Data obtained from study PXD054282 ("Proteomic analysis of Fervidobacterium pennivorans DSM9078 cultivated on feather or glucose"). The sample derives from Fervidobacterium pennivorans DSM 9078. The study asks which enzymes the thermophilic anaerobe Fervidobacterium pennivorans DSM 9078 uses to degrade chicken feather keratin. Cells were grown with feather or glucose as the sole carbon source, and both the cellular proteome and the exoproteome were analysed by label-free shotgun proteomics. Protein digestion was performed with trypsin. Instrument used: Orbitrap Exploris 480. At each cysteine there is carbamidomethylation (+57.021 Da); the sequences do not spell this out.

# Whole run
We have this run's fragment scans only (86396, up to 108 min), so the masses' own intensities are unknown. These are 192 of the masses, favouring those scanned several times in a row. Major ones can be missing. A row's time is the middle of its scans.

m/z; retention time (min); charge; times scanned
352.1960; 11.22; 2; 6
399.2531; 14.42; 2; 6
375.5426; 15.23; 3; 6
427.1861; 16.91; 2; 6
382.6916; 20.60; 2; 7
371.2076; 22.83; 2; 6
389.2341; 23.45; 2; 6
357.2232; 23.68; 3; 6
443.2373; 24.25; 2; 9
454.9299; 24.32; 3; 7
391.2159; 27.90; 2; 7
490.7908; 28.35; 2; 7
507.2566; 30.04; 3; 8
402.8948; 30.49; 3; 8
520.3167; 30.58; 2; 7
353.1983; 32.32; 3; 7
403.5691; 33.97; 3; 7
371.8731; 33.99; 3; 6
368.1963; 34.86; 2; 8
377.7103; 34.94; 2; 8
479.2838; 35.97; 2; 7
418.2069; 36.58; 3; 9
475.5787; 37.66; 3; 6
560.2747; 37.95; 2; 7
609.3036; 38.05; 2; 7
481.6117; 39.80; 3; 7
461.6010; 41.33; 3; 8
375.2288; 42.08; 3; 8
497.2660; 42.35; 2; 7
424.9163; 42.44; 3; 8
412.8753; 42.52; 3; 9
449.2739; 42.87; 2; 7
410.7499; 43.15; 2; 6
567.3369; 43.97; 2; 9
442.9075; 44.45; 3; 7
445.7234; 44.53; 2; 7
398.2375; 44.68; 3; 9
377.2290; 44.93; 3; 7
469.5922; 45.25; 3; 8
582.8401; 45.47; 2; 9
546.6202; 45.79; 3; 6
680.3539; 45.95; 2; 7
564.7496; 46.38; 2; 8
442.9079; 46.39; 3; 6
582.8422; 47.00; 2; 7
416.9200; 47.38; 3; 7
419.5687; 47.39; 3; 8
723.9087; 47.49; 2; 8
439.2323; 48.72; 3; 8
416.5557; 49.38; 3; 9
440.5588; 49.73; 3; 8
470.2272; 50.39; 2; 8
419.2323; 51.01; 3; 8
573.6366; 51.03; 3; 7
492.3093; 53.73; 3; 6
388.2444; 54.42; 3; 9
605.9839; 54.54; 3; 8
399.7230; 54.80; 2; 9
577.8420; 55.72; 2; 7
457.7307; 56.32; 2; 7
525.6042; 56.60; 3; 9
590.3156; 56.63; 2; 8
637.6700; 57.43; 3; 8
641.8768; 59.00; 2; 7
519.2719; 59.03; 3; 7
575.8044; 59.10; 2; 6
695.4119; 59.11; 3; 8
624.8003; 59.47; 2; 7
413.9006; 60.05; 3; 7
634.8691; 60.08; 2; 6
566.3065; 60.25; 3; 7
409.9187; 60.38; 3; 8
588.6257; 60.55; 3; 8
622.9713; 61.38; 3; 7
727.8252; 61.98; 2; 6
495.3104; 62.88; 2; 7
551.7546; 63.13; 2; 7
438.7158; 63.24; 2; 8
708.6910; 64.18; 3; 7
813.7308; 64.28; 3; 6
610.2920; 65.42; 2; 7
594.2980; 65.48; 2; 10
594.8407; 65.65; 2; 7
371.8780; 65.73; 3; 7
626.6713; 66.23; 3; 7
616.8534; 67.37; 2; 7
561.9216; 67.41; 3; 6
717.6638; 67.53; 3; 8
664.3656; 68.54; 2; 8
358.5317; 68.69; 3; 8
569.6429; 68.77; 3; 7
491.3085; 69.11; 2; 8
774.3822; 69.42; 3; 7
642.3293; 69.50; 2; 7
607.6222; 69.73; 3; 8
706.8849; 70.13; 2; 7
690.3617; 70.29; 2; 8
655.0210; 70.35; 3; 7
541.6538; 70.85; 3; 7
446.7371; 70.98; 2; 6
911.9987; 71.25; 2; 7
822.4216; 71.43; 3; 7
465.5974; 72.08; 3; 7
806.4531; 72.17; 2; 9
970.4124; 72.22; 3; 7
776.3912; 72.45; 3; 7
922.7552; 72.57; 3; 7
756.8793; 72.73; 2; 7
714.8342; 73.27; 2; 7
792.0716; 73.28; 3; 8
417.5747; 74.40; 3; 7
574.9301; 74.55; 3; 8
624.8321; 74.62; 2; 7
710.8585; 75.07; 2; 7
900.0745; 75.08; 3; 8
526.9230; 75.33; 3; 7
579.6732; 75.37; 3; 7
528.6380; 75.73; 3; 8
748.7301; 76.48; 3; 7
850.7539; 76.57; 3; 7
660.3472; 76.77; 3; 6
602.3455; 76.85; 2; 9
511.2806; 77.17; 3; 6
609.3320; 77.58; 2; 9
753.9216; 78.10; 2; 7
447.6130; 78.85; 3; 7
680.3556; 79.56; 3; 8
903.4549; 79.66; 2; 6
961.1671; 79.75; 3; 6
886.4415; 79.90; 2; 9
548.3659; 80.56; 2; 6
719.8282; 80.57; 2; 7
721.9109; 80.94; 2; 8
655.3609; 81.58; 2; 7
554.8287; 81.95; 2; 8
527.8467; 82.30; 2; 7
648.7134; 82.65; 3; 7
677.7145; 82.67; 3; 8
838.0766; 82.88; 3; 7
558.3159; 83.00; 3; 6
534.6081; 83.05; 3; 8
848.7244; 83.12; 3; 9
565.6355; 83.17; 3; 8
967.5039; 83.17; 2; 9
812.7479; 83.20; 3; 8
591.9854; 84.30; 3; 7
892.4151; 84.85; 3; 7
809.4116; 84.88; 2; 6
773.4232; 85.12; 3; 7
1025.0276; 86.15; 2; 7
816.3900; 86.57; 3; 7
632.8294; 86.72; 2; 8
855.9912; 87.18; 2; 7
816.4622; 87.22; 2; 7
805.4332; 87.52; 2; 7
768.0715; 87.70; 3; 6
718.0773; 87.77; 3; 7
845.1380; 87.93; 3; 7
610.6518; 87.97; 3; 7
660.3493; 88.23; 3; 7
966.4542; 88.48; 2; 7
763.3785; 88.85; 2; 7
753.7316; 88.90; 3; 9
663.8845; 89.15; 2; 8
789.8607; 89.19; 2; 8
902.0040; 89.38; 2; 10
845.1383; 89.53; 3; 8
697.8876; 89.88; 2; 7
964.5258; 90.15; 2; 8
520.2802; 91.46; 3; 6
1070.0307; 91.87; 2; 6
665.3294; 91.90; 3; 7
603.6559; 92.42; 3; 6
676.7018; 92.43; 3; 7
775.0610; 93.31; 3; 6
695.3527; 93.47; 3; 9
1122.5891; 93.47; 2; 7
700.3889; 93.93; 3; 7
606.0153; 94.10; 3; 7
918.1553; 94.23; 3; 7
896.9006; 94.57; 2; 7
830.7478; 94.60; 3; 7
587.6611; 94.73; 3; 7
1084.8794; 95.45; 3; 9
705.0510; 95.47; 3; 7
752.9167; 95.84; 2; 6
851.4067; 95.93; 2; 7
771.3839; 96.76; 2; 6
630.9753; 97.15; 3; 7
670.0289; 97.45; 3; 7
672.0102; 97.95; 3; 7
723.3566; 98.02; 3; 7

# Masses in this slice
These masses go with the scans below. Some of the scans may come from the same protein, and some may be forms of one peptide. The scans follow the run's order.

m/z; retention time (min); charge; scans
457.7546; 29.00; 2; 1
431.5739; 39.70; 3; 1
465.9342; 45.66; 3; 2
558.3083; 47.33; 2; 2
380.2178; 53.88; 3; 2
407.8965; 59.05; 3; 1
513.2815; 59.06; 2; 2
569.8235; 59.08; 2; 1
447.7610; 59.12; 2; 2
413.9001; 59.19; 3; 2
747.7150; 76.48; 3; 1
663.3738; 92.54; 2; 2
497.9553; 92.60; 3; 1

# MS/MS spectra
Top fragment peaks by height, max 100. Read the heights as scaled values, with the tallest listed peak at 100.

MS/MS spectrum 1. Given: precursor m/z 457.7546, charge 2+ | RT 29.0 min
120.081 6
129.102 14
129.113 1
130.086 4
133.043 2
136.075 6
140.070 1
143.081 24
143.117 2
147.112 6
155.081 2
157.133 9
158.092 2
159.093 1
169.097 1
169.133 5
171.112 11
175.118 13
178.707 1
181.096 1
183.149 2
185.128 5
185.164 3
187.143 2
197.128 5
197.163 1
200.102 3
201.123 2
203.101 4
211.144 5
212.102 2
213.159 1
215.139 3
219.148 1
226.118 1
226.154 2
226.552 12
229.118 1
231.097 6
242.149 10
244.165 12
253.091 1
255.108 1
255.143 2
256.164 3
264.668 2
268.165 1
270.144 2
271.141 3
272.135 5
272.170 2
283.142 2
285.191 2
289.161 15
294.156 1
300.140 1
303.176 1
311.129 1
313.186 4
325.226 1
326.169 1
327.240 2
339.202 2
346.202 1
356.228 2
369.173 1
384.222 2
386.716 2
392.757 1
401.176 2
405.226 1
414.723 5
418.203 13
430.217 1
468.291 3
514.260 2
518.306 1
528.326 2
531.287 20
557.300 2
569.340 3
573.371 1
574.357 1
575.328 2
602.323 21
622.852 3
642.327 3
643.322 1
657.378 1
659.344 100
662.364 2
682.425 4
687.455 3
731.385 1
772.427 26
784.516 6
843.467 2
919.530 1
Labelled peaks:
175.118: y1
289.161: y2
418.203: y3
531.287: y4
602.323: y5
659.344: y6
772.427: y7
386.716: y7 2+
843.467: y8
143.081: b2
256.164: b3
313.186: b4
384.222: b5
158.092: y1-NH3
272.135: y2-NH3
401.176: y3-NH3
514.260: y4-NH3
285.191: a4
356.228: a5
143.117: int. LG-CO
157.133: int. AL-CO
171.112: int. LG
185.128: int. AL
242.149: int. ALG
129.113: imm(R)
Peptide call: AALGAIQ(deam)NR
Confidence: 0.98

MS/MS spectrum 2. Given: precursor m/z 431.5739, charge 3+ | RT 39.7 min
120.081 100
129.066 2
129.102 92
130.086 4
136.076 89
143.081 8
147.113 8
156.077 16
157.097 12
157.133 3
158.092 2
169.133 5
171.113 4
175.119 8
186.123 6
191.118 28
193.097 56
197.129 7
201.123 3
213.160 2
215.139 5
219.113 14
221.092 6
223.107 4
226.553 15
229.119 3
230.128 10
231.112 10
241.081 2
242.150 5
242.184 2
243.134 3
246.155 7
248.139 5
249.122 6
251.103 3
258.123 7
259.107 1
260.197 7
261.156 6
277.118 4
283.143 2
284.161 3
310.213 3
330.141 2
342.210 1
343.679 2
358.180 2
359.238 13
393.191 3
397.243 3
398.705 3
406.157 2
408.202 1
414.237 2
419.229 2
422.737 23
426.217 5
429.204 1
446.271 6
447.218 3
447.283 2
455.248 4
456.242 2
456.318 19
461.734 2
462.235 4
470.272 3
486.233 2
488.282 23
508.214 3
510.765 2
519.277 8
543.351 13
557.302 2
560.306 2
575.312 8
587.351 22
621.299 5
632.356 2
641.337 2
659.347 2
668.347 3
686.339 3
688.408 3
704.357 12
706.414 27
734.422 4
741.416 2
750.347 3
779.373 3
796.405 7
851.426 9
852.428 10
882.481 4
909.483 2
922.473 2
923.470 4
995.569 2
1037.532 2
Relative to scan 1, this peptide measures about 378.21 Da heavier. The peaks in common include that scan's b2. Shifted by that mass: scan 1's y3 to 796.405 (y6 here), y4 to 909.483 (y7 here).
Labelled peaks:
156.077: y1
668.347: y5
796.405: y6
398.705: y6 2+
909.483: y7
455.248: y7 2+
519.277: y9 2+
143.081: b2
779.373: y6-NH3
510.765: y9-NH3 2+
Peptide call: AALGAIQNRLEH
Confidence: 0.80

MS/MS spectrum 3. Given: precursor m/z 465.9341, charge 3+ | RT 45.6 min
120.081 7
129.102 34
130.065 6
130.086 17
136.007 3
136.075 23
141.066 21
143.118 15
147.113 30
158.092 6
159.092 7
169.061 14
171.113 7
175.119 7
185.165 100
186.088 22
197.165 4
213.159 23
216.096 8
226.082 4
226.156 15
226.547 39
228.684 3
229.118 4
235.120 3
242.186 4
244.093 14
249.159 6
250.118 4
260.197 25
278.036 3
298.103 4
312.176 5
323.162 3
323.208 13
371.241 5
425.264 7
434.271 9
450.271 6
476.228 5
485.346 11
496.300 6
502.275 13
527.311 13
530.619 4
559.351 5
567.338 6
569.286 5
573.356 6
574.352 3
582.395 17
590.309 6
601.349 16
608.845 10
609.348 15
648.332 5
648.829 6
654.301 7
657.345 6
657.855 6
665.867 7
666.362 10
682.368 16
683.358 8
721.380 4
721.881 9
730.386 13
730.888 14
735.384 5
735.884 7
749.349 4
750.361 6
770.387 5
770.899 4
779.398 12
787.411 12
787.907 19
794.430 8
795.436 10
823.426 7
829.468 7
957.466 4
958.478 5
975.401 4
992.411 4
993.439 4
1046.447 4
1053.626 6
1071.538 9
Labelled peaks:
175.119: y1
312.176: y2
425.264: y3
496.300: y4
567.338: y5
682.368: y6
795.436: y7
371.241: b3
502.275: b4
601.349: b5
829.468: b7
158.092: y1-NH3
573.356: a5
Peptide call: RTIMVLDAAIHR
Confidence: 0.90

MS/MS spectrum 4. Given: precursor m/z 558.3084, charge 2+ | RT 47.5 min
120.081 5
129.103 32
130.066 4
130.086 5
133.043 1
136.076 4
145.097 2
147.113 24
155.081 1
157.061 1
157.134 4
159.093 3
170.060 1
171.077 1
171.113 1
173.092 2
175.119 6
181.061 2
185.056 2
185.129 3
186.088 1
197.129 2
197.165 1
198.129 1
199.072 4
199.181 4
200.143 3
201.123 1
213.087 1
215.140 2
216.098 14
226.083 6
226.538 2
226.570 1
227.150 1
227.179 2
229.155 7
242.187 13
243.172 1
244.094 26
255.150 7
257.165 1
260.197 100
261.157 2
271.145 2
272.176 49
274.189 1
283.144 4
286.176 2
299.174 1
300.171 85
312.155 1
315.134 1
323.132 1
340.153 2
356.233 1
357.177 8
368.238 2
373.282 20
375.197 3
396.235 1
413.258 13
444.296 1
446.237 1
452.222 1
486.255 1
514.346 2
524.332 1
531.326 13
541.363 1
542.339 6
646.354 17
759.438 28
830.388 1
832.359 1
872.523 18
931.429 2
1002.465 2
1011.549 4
Labelled peaks:
175.119: y1
274.189: y2
444.296: y4
531.326: y5
646.354: y6
759.438: y7
872.523: y8
244.094: b2
357.177: b3
356.233: y3-NH3
226.083: b2-H2O
340.153: b3-NH3
216.098: a2
Peptide call: NEIIDSAVVR
Confidence: 0.99

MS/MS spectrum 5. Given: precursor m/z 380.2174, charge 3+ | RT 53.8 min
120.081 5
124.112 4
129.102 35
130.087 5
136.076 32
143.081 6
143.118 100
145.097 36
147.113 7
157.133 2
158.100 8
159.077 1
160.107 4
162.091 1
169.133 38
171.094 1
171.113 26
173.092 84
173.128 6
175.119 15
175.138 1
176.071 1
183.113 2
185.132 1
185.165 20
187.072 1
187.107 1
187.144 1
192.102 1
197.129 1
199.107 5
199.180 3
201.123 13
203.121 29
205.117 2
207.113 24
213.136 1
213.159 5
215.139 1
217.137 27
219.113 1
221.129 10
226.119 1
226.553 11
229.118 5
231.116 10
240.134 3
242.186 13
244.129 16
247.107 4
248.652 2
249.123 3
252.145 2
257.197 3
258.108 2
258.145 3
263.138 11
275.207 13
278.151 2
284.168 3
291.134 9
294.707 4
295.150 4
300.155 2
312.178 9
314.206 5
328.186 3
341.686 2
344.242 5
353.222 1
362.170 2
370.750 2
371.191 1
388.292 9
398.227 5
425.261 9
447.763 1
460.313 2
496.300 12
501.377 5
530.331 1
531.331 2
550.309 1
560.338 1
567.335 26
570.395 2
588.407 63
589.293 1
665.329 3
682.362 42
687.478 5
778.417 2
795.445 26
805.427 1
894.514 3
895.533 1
Relative to scan 3, the neutral mass is about 257.15 Da lighter. Recurring here: scan 3's y1, y2, y3, y4, y5, y6 and y7.
Labelled peaks:
175.119: y1
312.178: y2
425.261: y3
213.136: y3 2+
496.300: y4
248.652: y4 2+
567.335: y5
284.168: y5 2+
682.362: y6
341.686: y6 2+
795.445: y7
398.227: y7 2+
894.514: y8
447.763: y8 2+
295.150: y2-NH3
550.309: y5-NH3
665.329: y6-NH3
778.417: y7-NH3
217.137: a2
258.108: int. DAA
300.155: int. LDA
328.186: int. VLD
371.191: int. LDAA
Peptide call: IMVLDAAIHR
Confidence: 0.99

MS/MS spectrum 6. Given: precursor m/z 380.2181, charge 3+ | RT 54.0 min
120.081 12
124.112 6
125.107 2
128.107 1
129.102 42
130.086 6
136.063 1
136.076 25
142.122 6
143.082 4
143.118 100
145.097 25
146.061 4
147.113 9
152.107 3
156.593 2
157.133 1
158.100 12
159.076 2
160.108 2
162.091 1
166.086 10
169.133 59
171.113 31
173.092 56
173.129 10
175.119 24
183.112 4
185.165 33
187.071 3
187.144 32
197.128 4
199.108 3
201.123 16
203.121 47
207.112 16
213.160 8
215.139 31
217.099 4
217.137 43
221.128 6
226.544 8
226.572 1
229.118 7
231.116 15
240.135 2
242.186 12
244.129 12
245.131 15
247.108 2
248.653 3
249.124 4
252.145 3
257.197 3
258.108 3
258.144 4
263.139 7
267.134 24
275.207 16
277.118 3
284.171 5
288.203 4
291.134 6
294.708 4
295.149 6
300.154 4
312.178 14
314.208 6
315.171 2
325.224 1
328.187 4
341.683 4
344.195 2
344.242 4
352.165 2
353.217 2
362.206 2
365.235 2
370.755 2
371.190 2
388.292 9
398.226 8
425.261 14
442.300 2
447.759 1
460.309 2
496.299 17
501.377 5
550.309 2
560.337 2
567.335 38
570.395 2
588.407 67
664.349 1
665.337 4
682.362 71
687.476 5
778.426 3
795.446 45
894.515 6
The same precursor as scan 5 and at about the same time. The peaks in common include that scan's y5, y5 2+, y6, y6 2+, y7, y7 2+, y8 and y8 2+.
Labelled peaks:
175.119: y1
312.178: y2
156.593: y2 2+
425.261: y3
496.299: y4
248.653: y4 2+
567.335: y5
284.171: y5 2+
682.362: y6
341.683: y6 2+
795.446: y7
398.226: y7 2+
894.515: y8
447.759: y8 2+
245.131: b2
295.149: y2-NH3
550.309: y5-NH3
664.349: y6-H2O
665.337: y6-NH3
778.426: y7-NH3
217.137: a2
258.108: int. DAA
300.154: int. LDA
328.187: int. VLD
371.190: int. LDAA
Peptide call: IMVLDAAIHR
Confidence: 0.99

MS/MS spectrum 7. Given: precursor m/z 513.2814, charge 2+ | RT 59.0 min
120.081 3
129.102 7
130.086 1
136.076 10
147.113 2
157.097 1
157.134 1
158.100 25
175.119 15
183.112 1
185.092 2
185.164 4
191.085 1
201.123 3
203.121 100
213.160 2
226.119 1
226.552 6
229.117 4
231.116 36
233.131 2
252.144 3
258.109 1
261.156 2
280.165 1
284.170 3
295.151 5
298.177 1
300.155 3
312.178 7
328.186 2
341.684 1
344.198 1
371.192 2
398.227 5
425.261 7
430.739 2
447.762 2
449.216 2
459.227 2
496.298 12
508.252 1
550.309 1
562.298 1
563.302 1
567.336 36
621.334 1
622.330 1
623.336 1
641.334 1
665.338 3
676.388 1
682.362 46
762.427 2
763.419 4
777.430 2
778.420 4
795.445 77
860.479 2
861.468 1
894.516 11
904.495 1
Against scan 5, the neutral mass is about 113.08 Da lighter. Recurring here: that scan's y5, y5 2+, y6, y6 2+, y7, y7 2+, y8 and y8 2+.
Labelled peaks:
175.119: y1
312.178: y2
425.261: y3
496.298: y4
567.336: y5
284.170: y5 2+
682.362: y6
341.684: y6 2+
795.445: y7
398.227: y7 2+
894.516: y8
447.762: y8 2+
231.116: b2
344.198: b3
459.227: b4
295.151: y2-NH3
550.309: y5-NH3
665.338: y6-NH3
777.430: y7-H2O
778.420: y7-NH3
203.121: a2
185.164: int. VL-CO
201.123: int. LD-CO
213.160: int. VL
229.117: int. LD
258.109: int. DAA
300.155: int. LDA
328.186: int. VLD
371.192: int. LDAA
Peptide call: MVLDAAIHR
Confidence: 0.99

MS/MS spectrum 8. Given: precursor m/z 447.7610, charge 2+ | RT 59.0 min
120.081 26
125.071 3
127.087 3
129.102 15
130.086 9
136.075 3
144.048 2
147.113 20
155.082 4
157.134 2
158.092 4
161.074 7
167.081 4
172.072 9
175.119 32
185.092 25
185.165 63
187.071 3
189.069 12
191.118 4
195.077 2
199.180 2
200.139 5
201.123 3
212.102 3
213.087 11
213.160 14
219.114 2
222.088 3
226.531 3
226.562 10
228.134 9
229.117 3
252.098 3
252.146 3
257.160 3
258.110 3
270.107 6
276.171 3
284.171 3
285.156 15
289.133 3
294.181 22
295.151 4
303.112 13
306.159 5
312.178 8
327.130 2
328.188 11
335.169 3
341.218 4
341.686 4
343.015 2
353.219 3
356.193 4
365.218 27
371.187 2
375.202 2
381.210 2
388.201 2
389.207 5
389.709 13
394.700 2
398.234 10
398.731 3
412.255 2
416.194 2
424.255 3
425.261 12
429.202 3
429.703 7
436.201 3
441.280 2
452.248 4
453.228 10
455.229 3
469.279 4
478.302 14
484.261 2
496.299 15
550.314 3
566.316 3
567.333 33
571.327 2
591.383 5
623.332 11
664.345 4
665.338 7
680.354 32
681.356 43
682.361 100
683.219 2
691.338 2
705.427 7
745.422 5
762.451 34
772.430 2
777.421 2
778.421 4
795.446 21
Compared with scan 7, the neutral mass is about 131.04 Da lighter. Shared peaks include scan 7's y2, y3, y4, y5, y5 2+, y6, y6 2+ and y7. Moved by the same mass: scan 7's b3 to 213.160 (b2 here), b4 to 328.188 (b3 here).
Labelled peaks:
175.119: y1
312.178: y2
425.261: y3
496.299: y4
567.333: y5
284.171: y5 2+
682.361: y6
341.686: y6 2+
795.446: y7
213.160: b2
328.188: b3
158.092: y1-NH3
295.151: y2-NH3
550.314: y5-NH3
664.345: y6-H2O
665.338: y6-NH3
778.421: y7-NH3
389.709: y7-NH3 2+
381.210: b4-H2O
452.248: b5-H2O
185.165: a2
187.071: int. DA
201.123: int. LD-CO
229.117: int. LD
258.110: int. DAA
Peptide call: VLDAAIHR
Confidence: 0.99

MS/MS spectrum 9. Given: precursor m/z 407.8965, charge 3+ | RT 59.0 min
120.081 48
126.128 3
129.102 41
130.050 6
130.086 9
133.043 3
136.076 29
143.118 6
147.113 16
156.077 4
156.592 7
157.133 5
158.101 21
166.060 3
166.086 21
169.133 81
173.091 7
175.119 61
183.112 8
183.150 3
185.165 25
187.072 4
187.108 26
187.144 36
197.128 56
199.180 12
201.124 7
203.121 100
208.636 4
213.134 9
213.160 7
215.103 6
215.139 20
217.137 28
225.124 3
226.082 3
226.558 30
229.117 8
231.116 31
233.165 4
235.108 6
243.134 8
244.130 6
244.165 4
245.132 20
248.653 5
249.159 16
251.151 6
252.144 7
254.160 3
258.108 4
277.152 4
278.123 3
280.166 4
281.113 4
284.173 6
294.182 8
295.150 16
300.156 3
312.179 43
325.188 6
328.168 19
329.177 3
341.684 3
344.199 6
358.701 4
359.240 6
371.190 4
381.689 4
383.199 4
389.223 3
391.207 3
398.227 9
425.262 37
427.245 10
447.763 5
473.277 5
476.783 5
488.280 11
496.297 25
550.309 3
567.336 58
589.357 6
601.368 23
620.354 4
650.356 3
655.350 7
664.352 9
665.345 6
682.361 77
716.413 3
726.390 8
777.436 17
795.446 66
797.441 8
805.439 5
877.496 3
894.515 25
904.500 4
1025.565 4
Against scan 6, this peptide measures about 83.04 Da heavier. Recurring here: scan 6's y5, y5 2+, y6, y6 2+, y7, y7 2+, y8 and y8 2+. Shifted by that mass: that scan's b2 to 328.168 (b3 here).
Labelled peaks:
175.119: y1
312.179: y2
156.592: y2 2+
425.262: y3
213.134: y3 2+
496.297: y4
248.653: y4 2+
567.336: y5
284.173: y5 2+
682.361: y6
341.684: y6 2+
795.446: y7
398.227: y7 2+
894.515: y8
447.763: y8 2+
1025.565: y9
197.128: b2
328.168: b3
427.245: b4
655.350: b6
726.390: b7
295.150: y2-NH3
550.309: y5-NH3
664.352: y6-H2O
665.345: y6-NH3
777.436: y7-H2O
389.223: y7-H2O 2+
877.496: y8-NH3
169.133: a2
185.165: int. VL-CO
187.072: int. DA
201.124: int. LD-CO
203.121: int. MV-CO
213.160: int. VL
217.137: int. IM-CO
229.117: int. LD
231.116: int. MV
245.132: int. IM
251.151: int. IH
258.108: int. DAA
300.156: int. LDA
344.199: int. IMV
371.190: int. LDAA
Peptide call: T(-h2o)IMVLDAAIHR
Confidence: 0.85

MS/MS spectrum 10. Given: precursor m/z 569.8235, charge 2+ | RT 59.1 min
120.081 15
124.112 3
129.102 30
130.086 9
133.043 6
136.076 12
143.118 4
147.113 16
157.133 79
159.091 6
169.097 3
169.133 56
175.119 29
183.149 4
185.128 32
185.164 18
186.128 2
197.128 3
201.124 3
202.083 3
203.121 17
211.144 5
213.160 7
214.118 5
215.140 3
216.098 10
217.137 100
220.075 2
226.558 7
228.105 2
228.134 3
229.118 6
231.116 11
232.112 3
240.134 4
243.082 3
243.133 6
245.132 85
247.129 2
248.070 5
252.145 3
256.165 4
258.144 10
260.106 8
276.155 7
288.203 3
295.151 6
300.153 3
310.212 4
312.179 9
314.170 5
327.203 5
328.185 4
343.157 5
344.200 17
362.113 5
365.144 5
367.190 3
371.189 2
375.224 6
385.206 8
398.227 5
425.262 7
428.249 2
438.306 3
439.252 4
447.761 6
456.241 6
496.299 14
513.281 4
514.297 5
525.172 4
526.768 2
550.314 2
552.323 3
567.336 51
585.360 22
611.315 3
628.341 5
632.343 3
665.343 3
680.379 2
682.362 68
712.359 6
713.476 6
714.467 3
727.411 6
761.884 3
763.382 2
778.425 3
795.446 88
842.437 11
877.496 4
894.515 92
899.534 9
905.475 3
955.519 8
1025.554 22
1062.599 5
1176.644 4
Same neutral mass as scan 6, in a different charge state, but 5 min later. Recurring here: that scan's y3, y4, y5, y6, y7, y7 2+, y8 and y8 2+.
Labelled peaks:
175.119: y1
312.179: y2
425.262: y3
496.299: y4
567.336: y5
682.362: y6
795.446: y7
398.227: y7 2+
894.515: y8
447.761: y8 2+
1025.554: y9
513.281: y9 2+
245.132: b2
344.200: b3
295.151: y2-NH3
550.314: y5-NH3
665.343: y6-NH3
778.425: y7-NH3
877.496: y8-NH3
439.252: y8-NH3 2+
217.137: a2
157.133: int. AI-CO
185.128: int. AI
185.164: int. VL-CO
201.124: int. LD-CO
203.121: int. MV-CO
213.160: int. VL
229.118: int. LD
231.116: int. MV
256.165: int. AAI
300.153: int. LDA
328.185: int. VLD
Peptide call: IMVLDAAIHR
Confidence: 0.99

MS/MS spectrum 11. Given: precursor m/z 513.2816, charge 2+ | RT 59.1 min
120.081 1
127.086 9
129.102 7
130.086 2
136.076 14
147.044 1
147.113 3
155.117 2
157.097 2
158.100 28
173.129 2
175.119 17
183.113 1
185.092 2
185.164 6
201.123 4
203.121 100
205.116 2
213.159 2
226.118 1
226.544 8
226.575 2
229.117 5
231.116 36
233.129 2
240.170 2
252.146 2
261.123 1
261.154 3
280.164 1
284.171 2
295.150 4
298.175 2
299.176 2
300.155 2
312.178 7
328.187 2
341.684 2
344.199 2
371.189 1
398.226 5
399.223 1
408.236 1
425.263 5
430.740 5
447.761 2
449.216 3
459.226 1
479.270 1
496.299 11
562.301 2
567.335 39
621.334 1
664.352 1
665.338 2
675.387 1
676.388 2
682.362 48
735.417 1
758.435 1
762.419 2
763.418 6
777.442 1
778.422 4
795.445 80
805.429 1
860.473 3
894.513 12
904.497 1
The same precursor as scan 7 and at about the same time. The peaks in common include scan 7's y5, y5 2+, y6, y6 2+, y7, y7 2+, y8 and y8 2+.
Labelled peaks:
175.119: y1
312.178: y2
425.263: y3
496.299: y4
567.335: y5
284.171: y5 2+
682.362: y6
341.684: y6 2+
795.445: y7
398.226: y7 2+
894.513: y8
447.761: y8 2+
231.116: b2
344.199: b3
459.226: b4
295.150: y2-NH3
408.236: y3-NH3
479.270: y4-NH3
664.352: y6-H2O
665.338: y6-NH3
777.442: y7-H2O
778.422: y7-NH3
203.121: a2
185.164: int. VL-CO
201.123: int. LD-CO
213.159: int. VL
229.117: int. LD
300.155: int. LDA
328.187: int. VLD
371.189: int. LDAA
399.223: int. VLDA
Peptide call: MVLDAAIHR
Confidence: 0.99

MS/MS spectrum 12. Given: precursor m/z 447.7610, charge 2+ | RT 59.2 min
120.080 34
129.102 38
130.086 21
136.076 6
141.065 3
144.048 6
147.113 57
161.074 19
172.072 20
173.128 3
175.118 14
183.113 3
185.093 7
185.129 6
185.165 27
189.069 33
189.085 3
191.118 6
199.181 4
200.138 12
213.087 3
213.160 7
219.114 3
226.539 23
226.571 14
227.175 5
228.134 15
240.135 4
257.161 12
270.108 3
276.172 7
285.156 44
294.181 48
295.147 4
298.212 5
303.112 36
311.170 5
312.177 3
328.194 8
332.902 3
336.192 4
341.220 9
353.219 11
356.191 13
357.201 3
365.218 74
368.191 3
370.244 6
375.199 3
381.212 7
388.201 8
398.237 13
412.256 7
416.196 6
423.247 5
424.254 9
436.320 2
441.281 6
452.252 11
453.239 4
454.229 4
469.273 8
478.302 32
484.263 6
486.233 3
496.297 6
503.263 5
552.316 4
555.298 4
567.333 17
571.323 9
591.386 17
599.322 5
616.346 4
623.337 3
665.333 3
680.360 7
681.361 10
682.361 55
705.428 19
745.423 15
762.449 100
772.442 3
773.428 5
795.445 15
Same precursor as scan 8 and at about the same time. Shared peaks include scan 8's b2, y1, y2, y4, y5, y6 and y7.
Labelled peaks:
175.118: y1
312.177: y2
496.297: y4
567.333: y5
682.361: y6
795.445: y7
213.160: b2
295.147: y2-NH3
665.333: y6-NH3
381.212: b4-H2O
452.252: b5-H2O
185.165: a2
Peptide call: VLDAAIHR
Confidence: 0.90

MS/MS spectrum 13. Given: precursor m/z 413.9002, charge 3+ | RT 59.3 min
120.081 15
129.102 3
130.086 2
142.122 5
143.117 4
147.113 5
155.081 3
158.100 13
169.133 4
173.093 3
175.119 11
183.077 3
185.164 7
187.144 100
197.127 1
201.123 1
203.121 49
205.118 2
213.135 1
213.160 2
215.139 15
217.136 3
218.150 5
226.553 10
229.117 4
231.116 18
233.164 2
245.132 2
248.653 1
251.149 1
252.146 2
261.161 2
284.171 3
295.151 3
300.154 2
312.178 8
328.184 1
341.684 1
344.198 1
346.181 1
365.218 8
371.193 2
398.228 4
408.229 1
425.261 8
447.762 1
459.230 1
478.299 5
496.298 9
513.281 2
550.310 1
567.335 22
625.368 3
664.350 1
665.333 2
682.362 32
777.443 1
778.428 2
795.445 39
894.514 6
Against scan 9, the neutral mass is about 18.01 Da heavier. Shared peaks include that scan's y5, y5 2+, y6, y6 2+, y7, y7 2+, y8 and y8 2+. Shifted by that mass: scan 9's b2 to 215.139, b3 to 346.181.
Labelled peaks:
175.119: y1
312.178: y2
425.261: y3
213.135: y3 2+
496.298: y4
248.653: y4 2+
567.335: y5
284.171: y5 2+
682.362: y6
341.684: y6 2+
795.445: y7
398.228: y7 2+
894.514: y8
447.762: y8 2+
513.281: y9 2+
215.139: b2
346.181: b3
295.151: y2-NH3
550.310: y5-NH3
664.350: y6-H2O
665.333: y6-NH3
777.443: y7-H2O
197.127: b2-H2O
187.144: a2
408.229: p-NH3 3+
185.164: int. VL-CO
201.123: int. LD-CO
203.121: int. MV-CO
213.160: int. VL
217.136: int. IM-CO
229.117: int. LD
231.116: int. MV
245.132: int. IM
251.149: int. IH
300.154: int. LDA
328.184: int. VLD
344.198: int. IMV
371.193: int. LDAA
459.230: int. MVLD
Peptide call: TIMVLDAAIHR
Confidence: 0.99

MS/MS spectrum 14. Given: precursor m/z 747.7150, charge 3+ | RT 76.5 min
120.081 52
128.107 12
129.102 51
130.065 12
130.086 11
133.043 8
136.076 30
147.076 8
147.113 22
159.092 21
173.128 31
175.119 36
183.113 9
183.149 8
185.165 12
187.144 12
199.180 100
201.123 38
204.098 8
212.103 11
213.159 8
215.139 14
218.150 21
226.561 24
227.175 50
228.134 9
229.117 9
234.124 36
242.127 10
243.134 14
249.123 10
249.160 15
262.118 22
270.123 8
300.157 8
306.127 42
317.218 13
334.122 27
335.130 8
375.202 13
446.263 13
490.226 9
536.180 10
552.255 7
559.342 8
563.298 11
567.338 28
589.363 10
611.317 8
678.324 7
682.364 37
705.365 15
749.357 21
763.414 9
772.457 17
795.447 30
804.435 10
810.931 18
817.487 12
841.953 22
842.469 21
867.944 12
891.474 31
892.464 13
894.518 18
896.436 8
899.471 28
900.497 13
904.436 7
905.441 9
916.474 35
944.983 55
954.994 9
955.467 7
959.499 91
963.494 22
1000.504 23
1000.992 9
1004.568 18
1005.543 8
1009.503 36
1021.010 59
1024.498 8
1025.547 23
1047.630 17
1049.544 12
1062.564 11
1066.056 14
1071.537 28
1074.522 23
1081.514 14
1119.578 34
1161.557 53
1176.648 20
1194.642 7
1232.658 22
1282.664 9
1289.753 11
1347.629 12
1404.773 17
Compared with scan 3, the neutral mass is about 845.34 Da heavier. The peaks in common include that scan's y1, y5, y6 and y7. Moved by the same mass: scan 3's b4 to 1347.629 (b12 here).
Labelled peaks:
175.119: y1
567.338: y5
682.364: y6
795.447: y7
894.518: y8
1025.547: y9
841.953: y15 2+
899.471: y16 2+
963.494: y17 2+
1021.010: y18 2+
1071.537: y19 2+
201.123: b2
552.255: b10 2+
1347.629: b12
954.994: y17-NH3 2+
183.113: b2-H2O
173.128: a2
300.157: int. LDA
Peptide call: VTDQDSAERTIMVLDAAIHR
Confidence: 0.99

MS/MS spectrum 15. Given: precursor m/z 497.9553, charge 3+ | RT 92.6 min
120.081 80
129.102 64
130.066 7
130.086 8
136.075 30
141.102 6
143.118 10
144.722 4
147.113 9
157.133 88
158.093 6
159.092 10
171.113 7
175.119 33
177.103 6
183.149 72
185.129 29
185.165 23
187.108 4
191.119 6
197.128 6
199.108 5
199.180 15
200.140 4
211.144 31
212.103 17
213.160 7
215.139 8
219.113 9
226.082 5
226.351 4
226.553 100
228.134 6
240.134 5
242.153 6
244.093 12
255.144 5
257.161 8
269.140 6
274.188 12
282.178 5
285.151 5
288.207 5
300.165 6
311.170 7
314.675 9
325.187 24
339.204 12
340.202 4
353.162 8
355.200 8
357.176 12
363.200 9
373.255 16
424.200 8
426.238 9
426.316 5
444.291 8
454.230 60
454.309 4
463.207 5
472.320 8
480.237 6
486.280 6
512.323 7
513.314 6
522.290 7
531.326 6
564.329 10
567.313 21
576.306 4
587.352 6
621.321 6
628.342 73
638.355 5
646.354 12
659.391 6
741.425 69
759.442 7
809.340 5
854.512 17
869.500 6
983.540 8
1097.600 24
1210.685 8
Labelled peaks: none made
Peptide call: none found

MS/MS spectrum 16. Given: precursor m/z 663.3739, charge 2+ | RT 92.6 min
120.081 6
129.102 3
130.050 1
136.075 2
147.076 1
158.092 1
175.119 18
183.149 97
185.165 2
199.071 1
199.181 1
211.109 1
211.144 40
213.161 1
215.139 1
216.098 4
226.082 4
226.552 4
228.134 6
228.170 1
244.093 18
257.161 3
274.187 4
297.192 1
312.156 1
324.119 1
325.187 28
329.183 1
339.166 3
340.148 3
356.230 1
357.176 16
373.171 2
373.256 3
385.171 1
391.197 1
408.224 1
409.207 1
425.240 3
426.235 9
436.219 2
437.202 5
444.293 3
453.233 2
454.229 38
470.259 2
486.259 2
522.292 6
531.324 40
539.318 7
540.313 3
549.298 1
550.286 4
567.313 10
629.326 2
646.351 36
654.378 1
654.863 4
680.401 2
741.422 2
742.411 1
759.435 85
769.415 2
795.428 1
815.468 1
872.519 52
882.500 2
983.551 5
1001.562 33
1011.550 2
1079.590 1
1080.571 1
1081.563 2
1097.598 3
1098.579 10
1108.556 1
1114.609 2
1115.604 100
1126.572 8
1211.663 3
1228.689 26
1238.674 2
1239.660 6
Compared with scan 4, the neutral mass is about 210.13 Da heavier. The peaks in common include that scan's y1, y2, y4, y5, y6, y7 and y8. Shifted by that mass: scan 4's b2 to 454.229 (b4 here), b3 to 567.313 (b5 here).
Labelled peaks:
175.119: y1
274.187: y2
373.256: y3
444.293: y4
531.324: y5
646.351: y6
759.435: y7
872.519: y8
1001.562: y9
1115.604: y10
1228.689: y11
211.144: b2
325.187: b3
454.229: b4
567.313: b5
680.401: b6
795.428: b7
158.092: y1-NH3
257.161: y2-NH3
356.230: y3-NH3
629.326: y6-NH3
741.422: y7-H2O
742.411: y7-NH3
983.551: y9-H2O
1097.598: y10-H2O
1098.579: y10-NH3
1211.663: y11-NH3
436.219: b4-H2O
437.202: b4-NH3
549.298: b5-H2O
550.286: b5-NH3
183.149: a2
297.192: a3
426.235: a4
539.318: a5
654.863: p-NH3 2+
216.098: int. NE-CO
226.082: int. NE-H2O
228.134: int. LN
244.093: int. NE
339.166: int. LNE-H2O
357.176: int. LNE
373.171: int. DSAV
470.259: int. LNEI
Peptide call: PLNEIIDSAVVR
Confidence: 0.99

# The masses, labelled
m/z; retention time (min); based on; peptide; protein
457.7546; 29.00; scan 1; AALGAIQ(deam)NR; Flagellin (H9UEF6)
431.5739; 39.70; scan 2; AALGAIQNRLEH (uncertain); Flagellin (H9UEF6), if the peptide is right
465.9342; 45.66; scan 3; RTIMVLDAAIHR; Flagellin (H9UEF6)
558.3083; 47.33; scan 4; NEIIDSAVVR; Flagellin (H9UEF6)
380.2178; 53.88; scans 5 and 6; IMVLDAAIHR; Flagellin (H9UEF6)
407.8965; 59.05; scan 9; T(-h2o)IMVLDAAIHR; Flagellin (H9UEF6)
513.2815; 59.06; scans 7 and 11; MVLDAAIHR; Flagellin (H9UEF6)
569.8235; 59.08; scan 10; IMVLDAAIHR; Flagellin (H9UEF6)
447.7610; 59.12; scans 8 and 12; VLDAAIHR; Flagellin (H9UEF6)
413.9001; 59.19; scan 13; TIMVLDAAIHR; Flagellin (H9UEF6)
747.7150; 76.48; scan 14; VTDQDSAERTIMVLDAAIHR; Flagellin (H9UEF6)
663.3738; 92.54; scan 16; PLNEIIDSAVVR; Flagellin (H9UEF6)
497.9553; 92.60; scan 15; unlabelled; -

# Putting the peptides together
- Scans 1, 3, 4, 5, 6, 7, 8, 9, 10, 11, 12, 13, 14 and 16: 9 peptides of Flagellin (Ferpe_1849, H9UEF6). These scans cover residues 237-248, 292-311 and 317-325 of its 388 residues. Scan 2 may belong here too.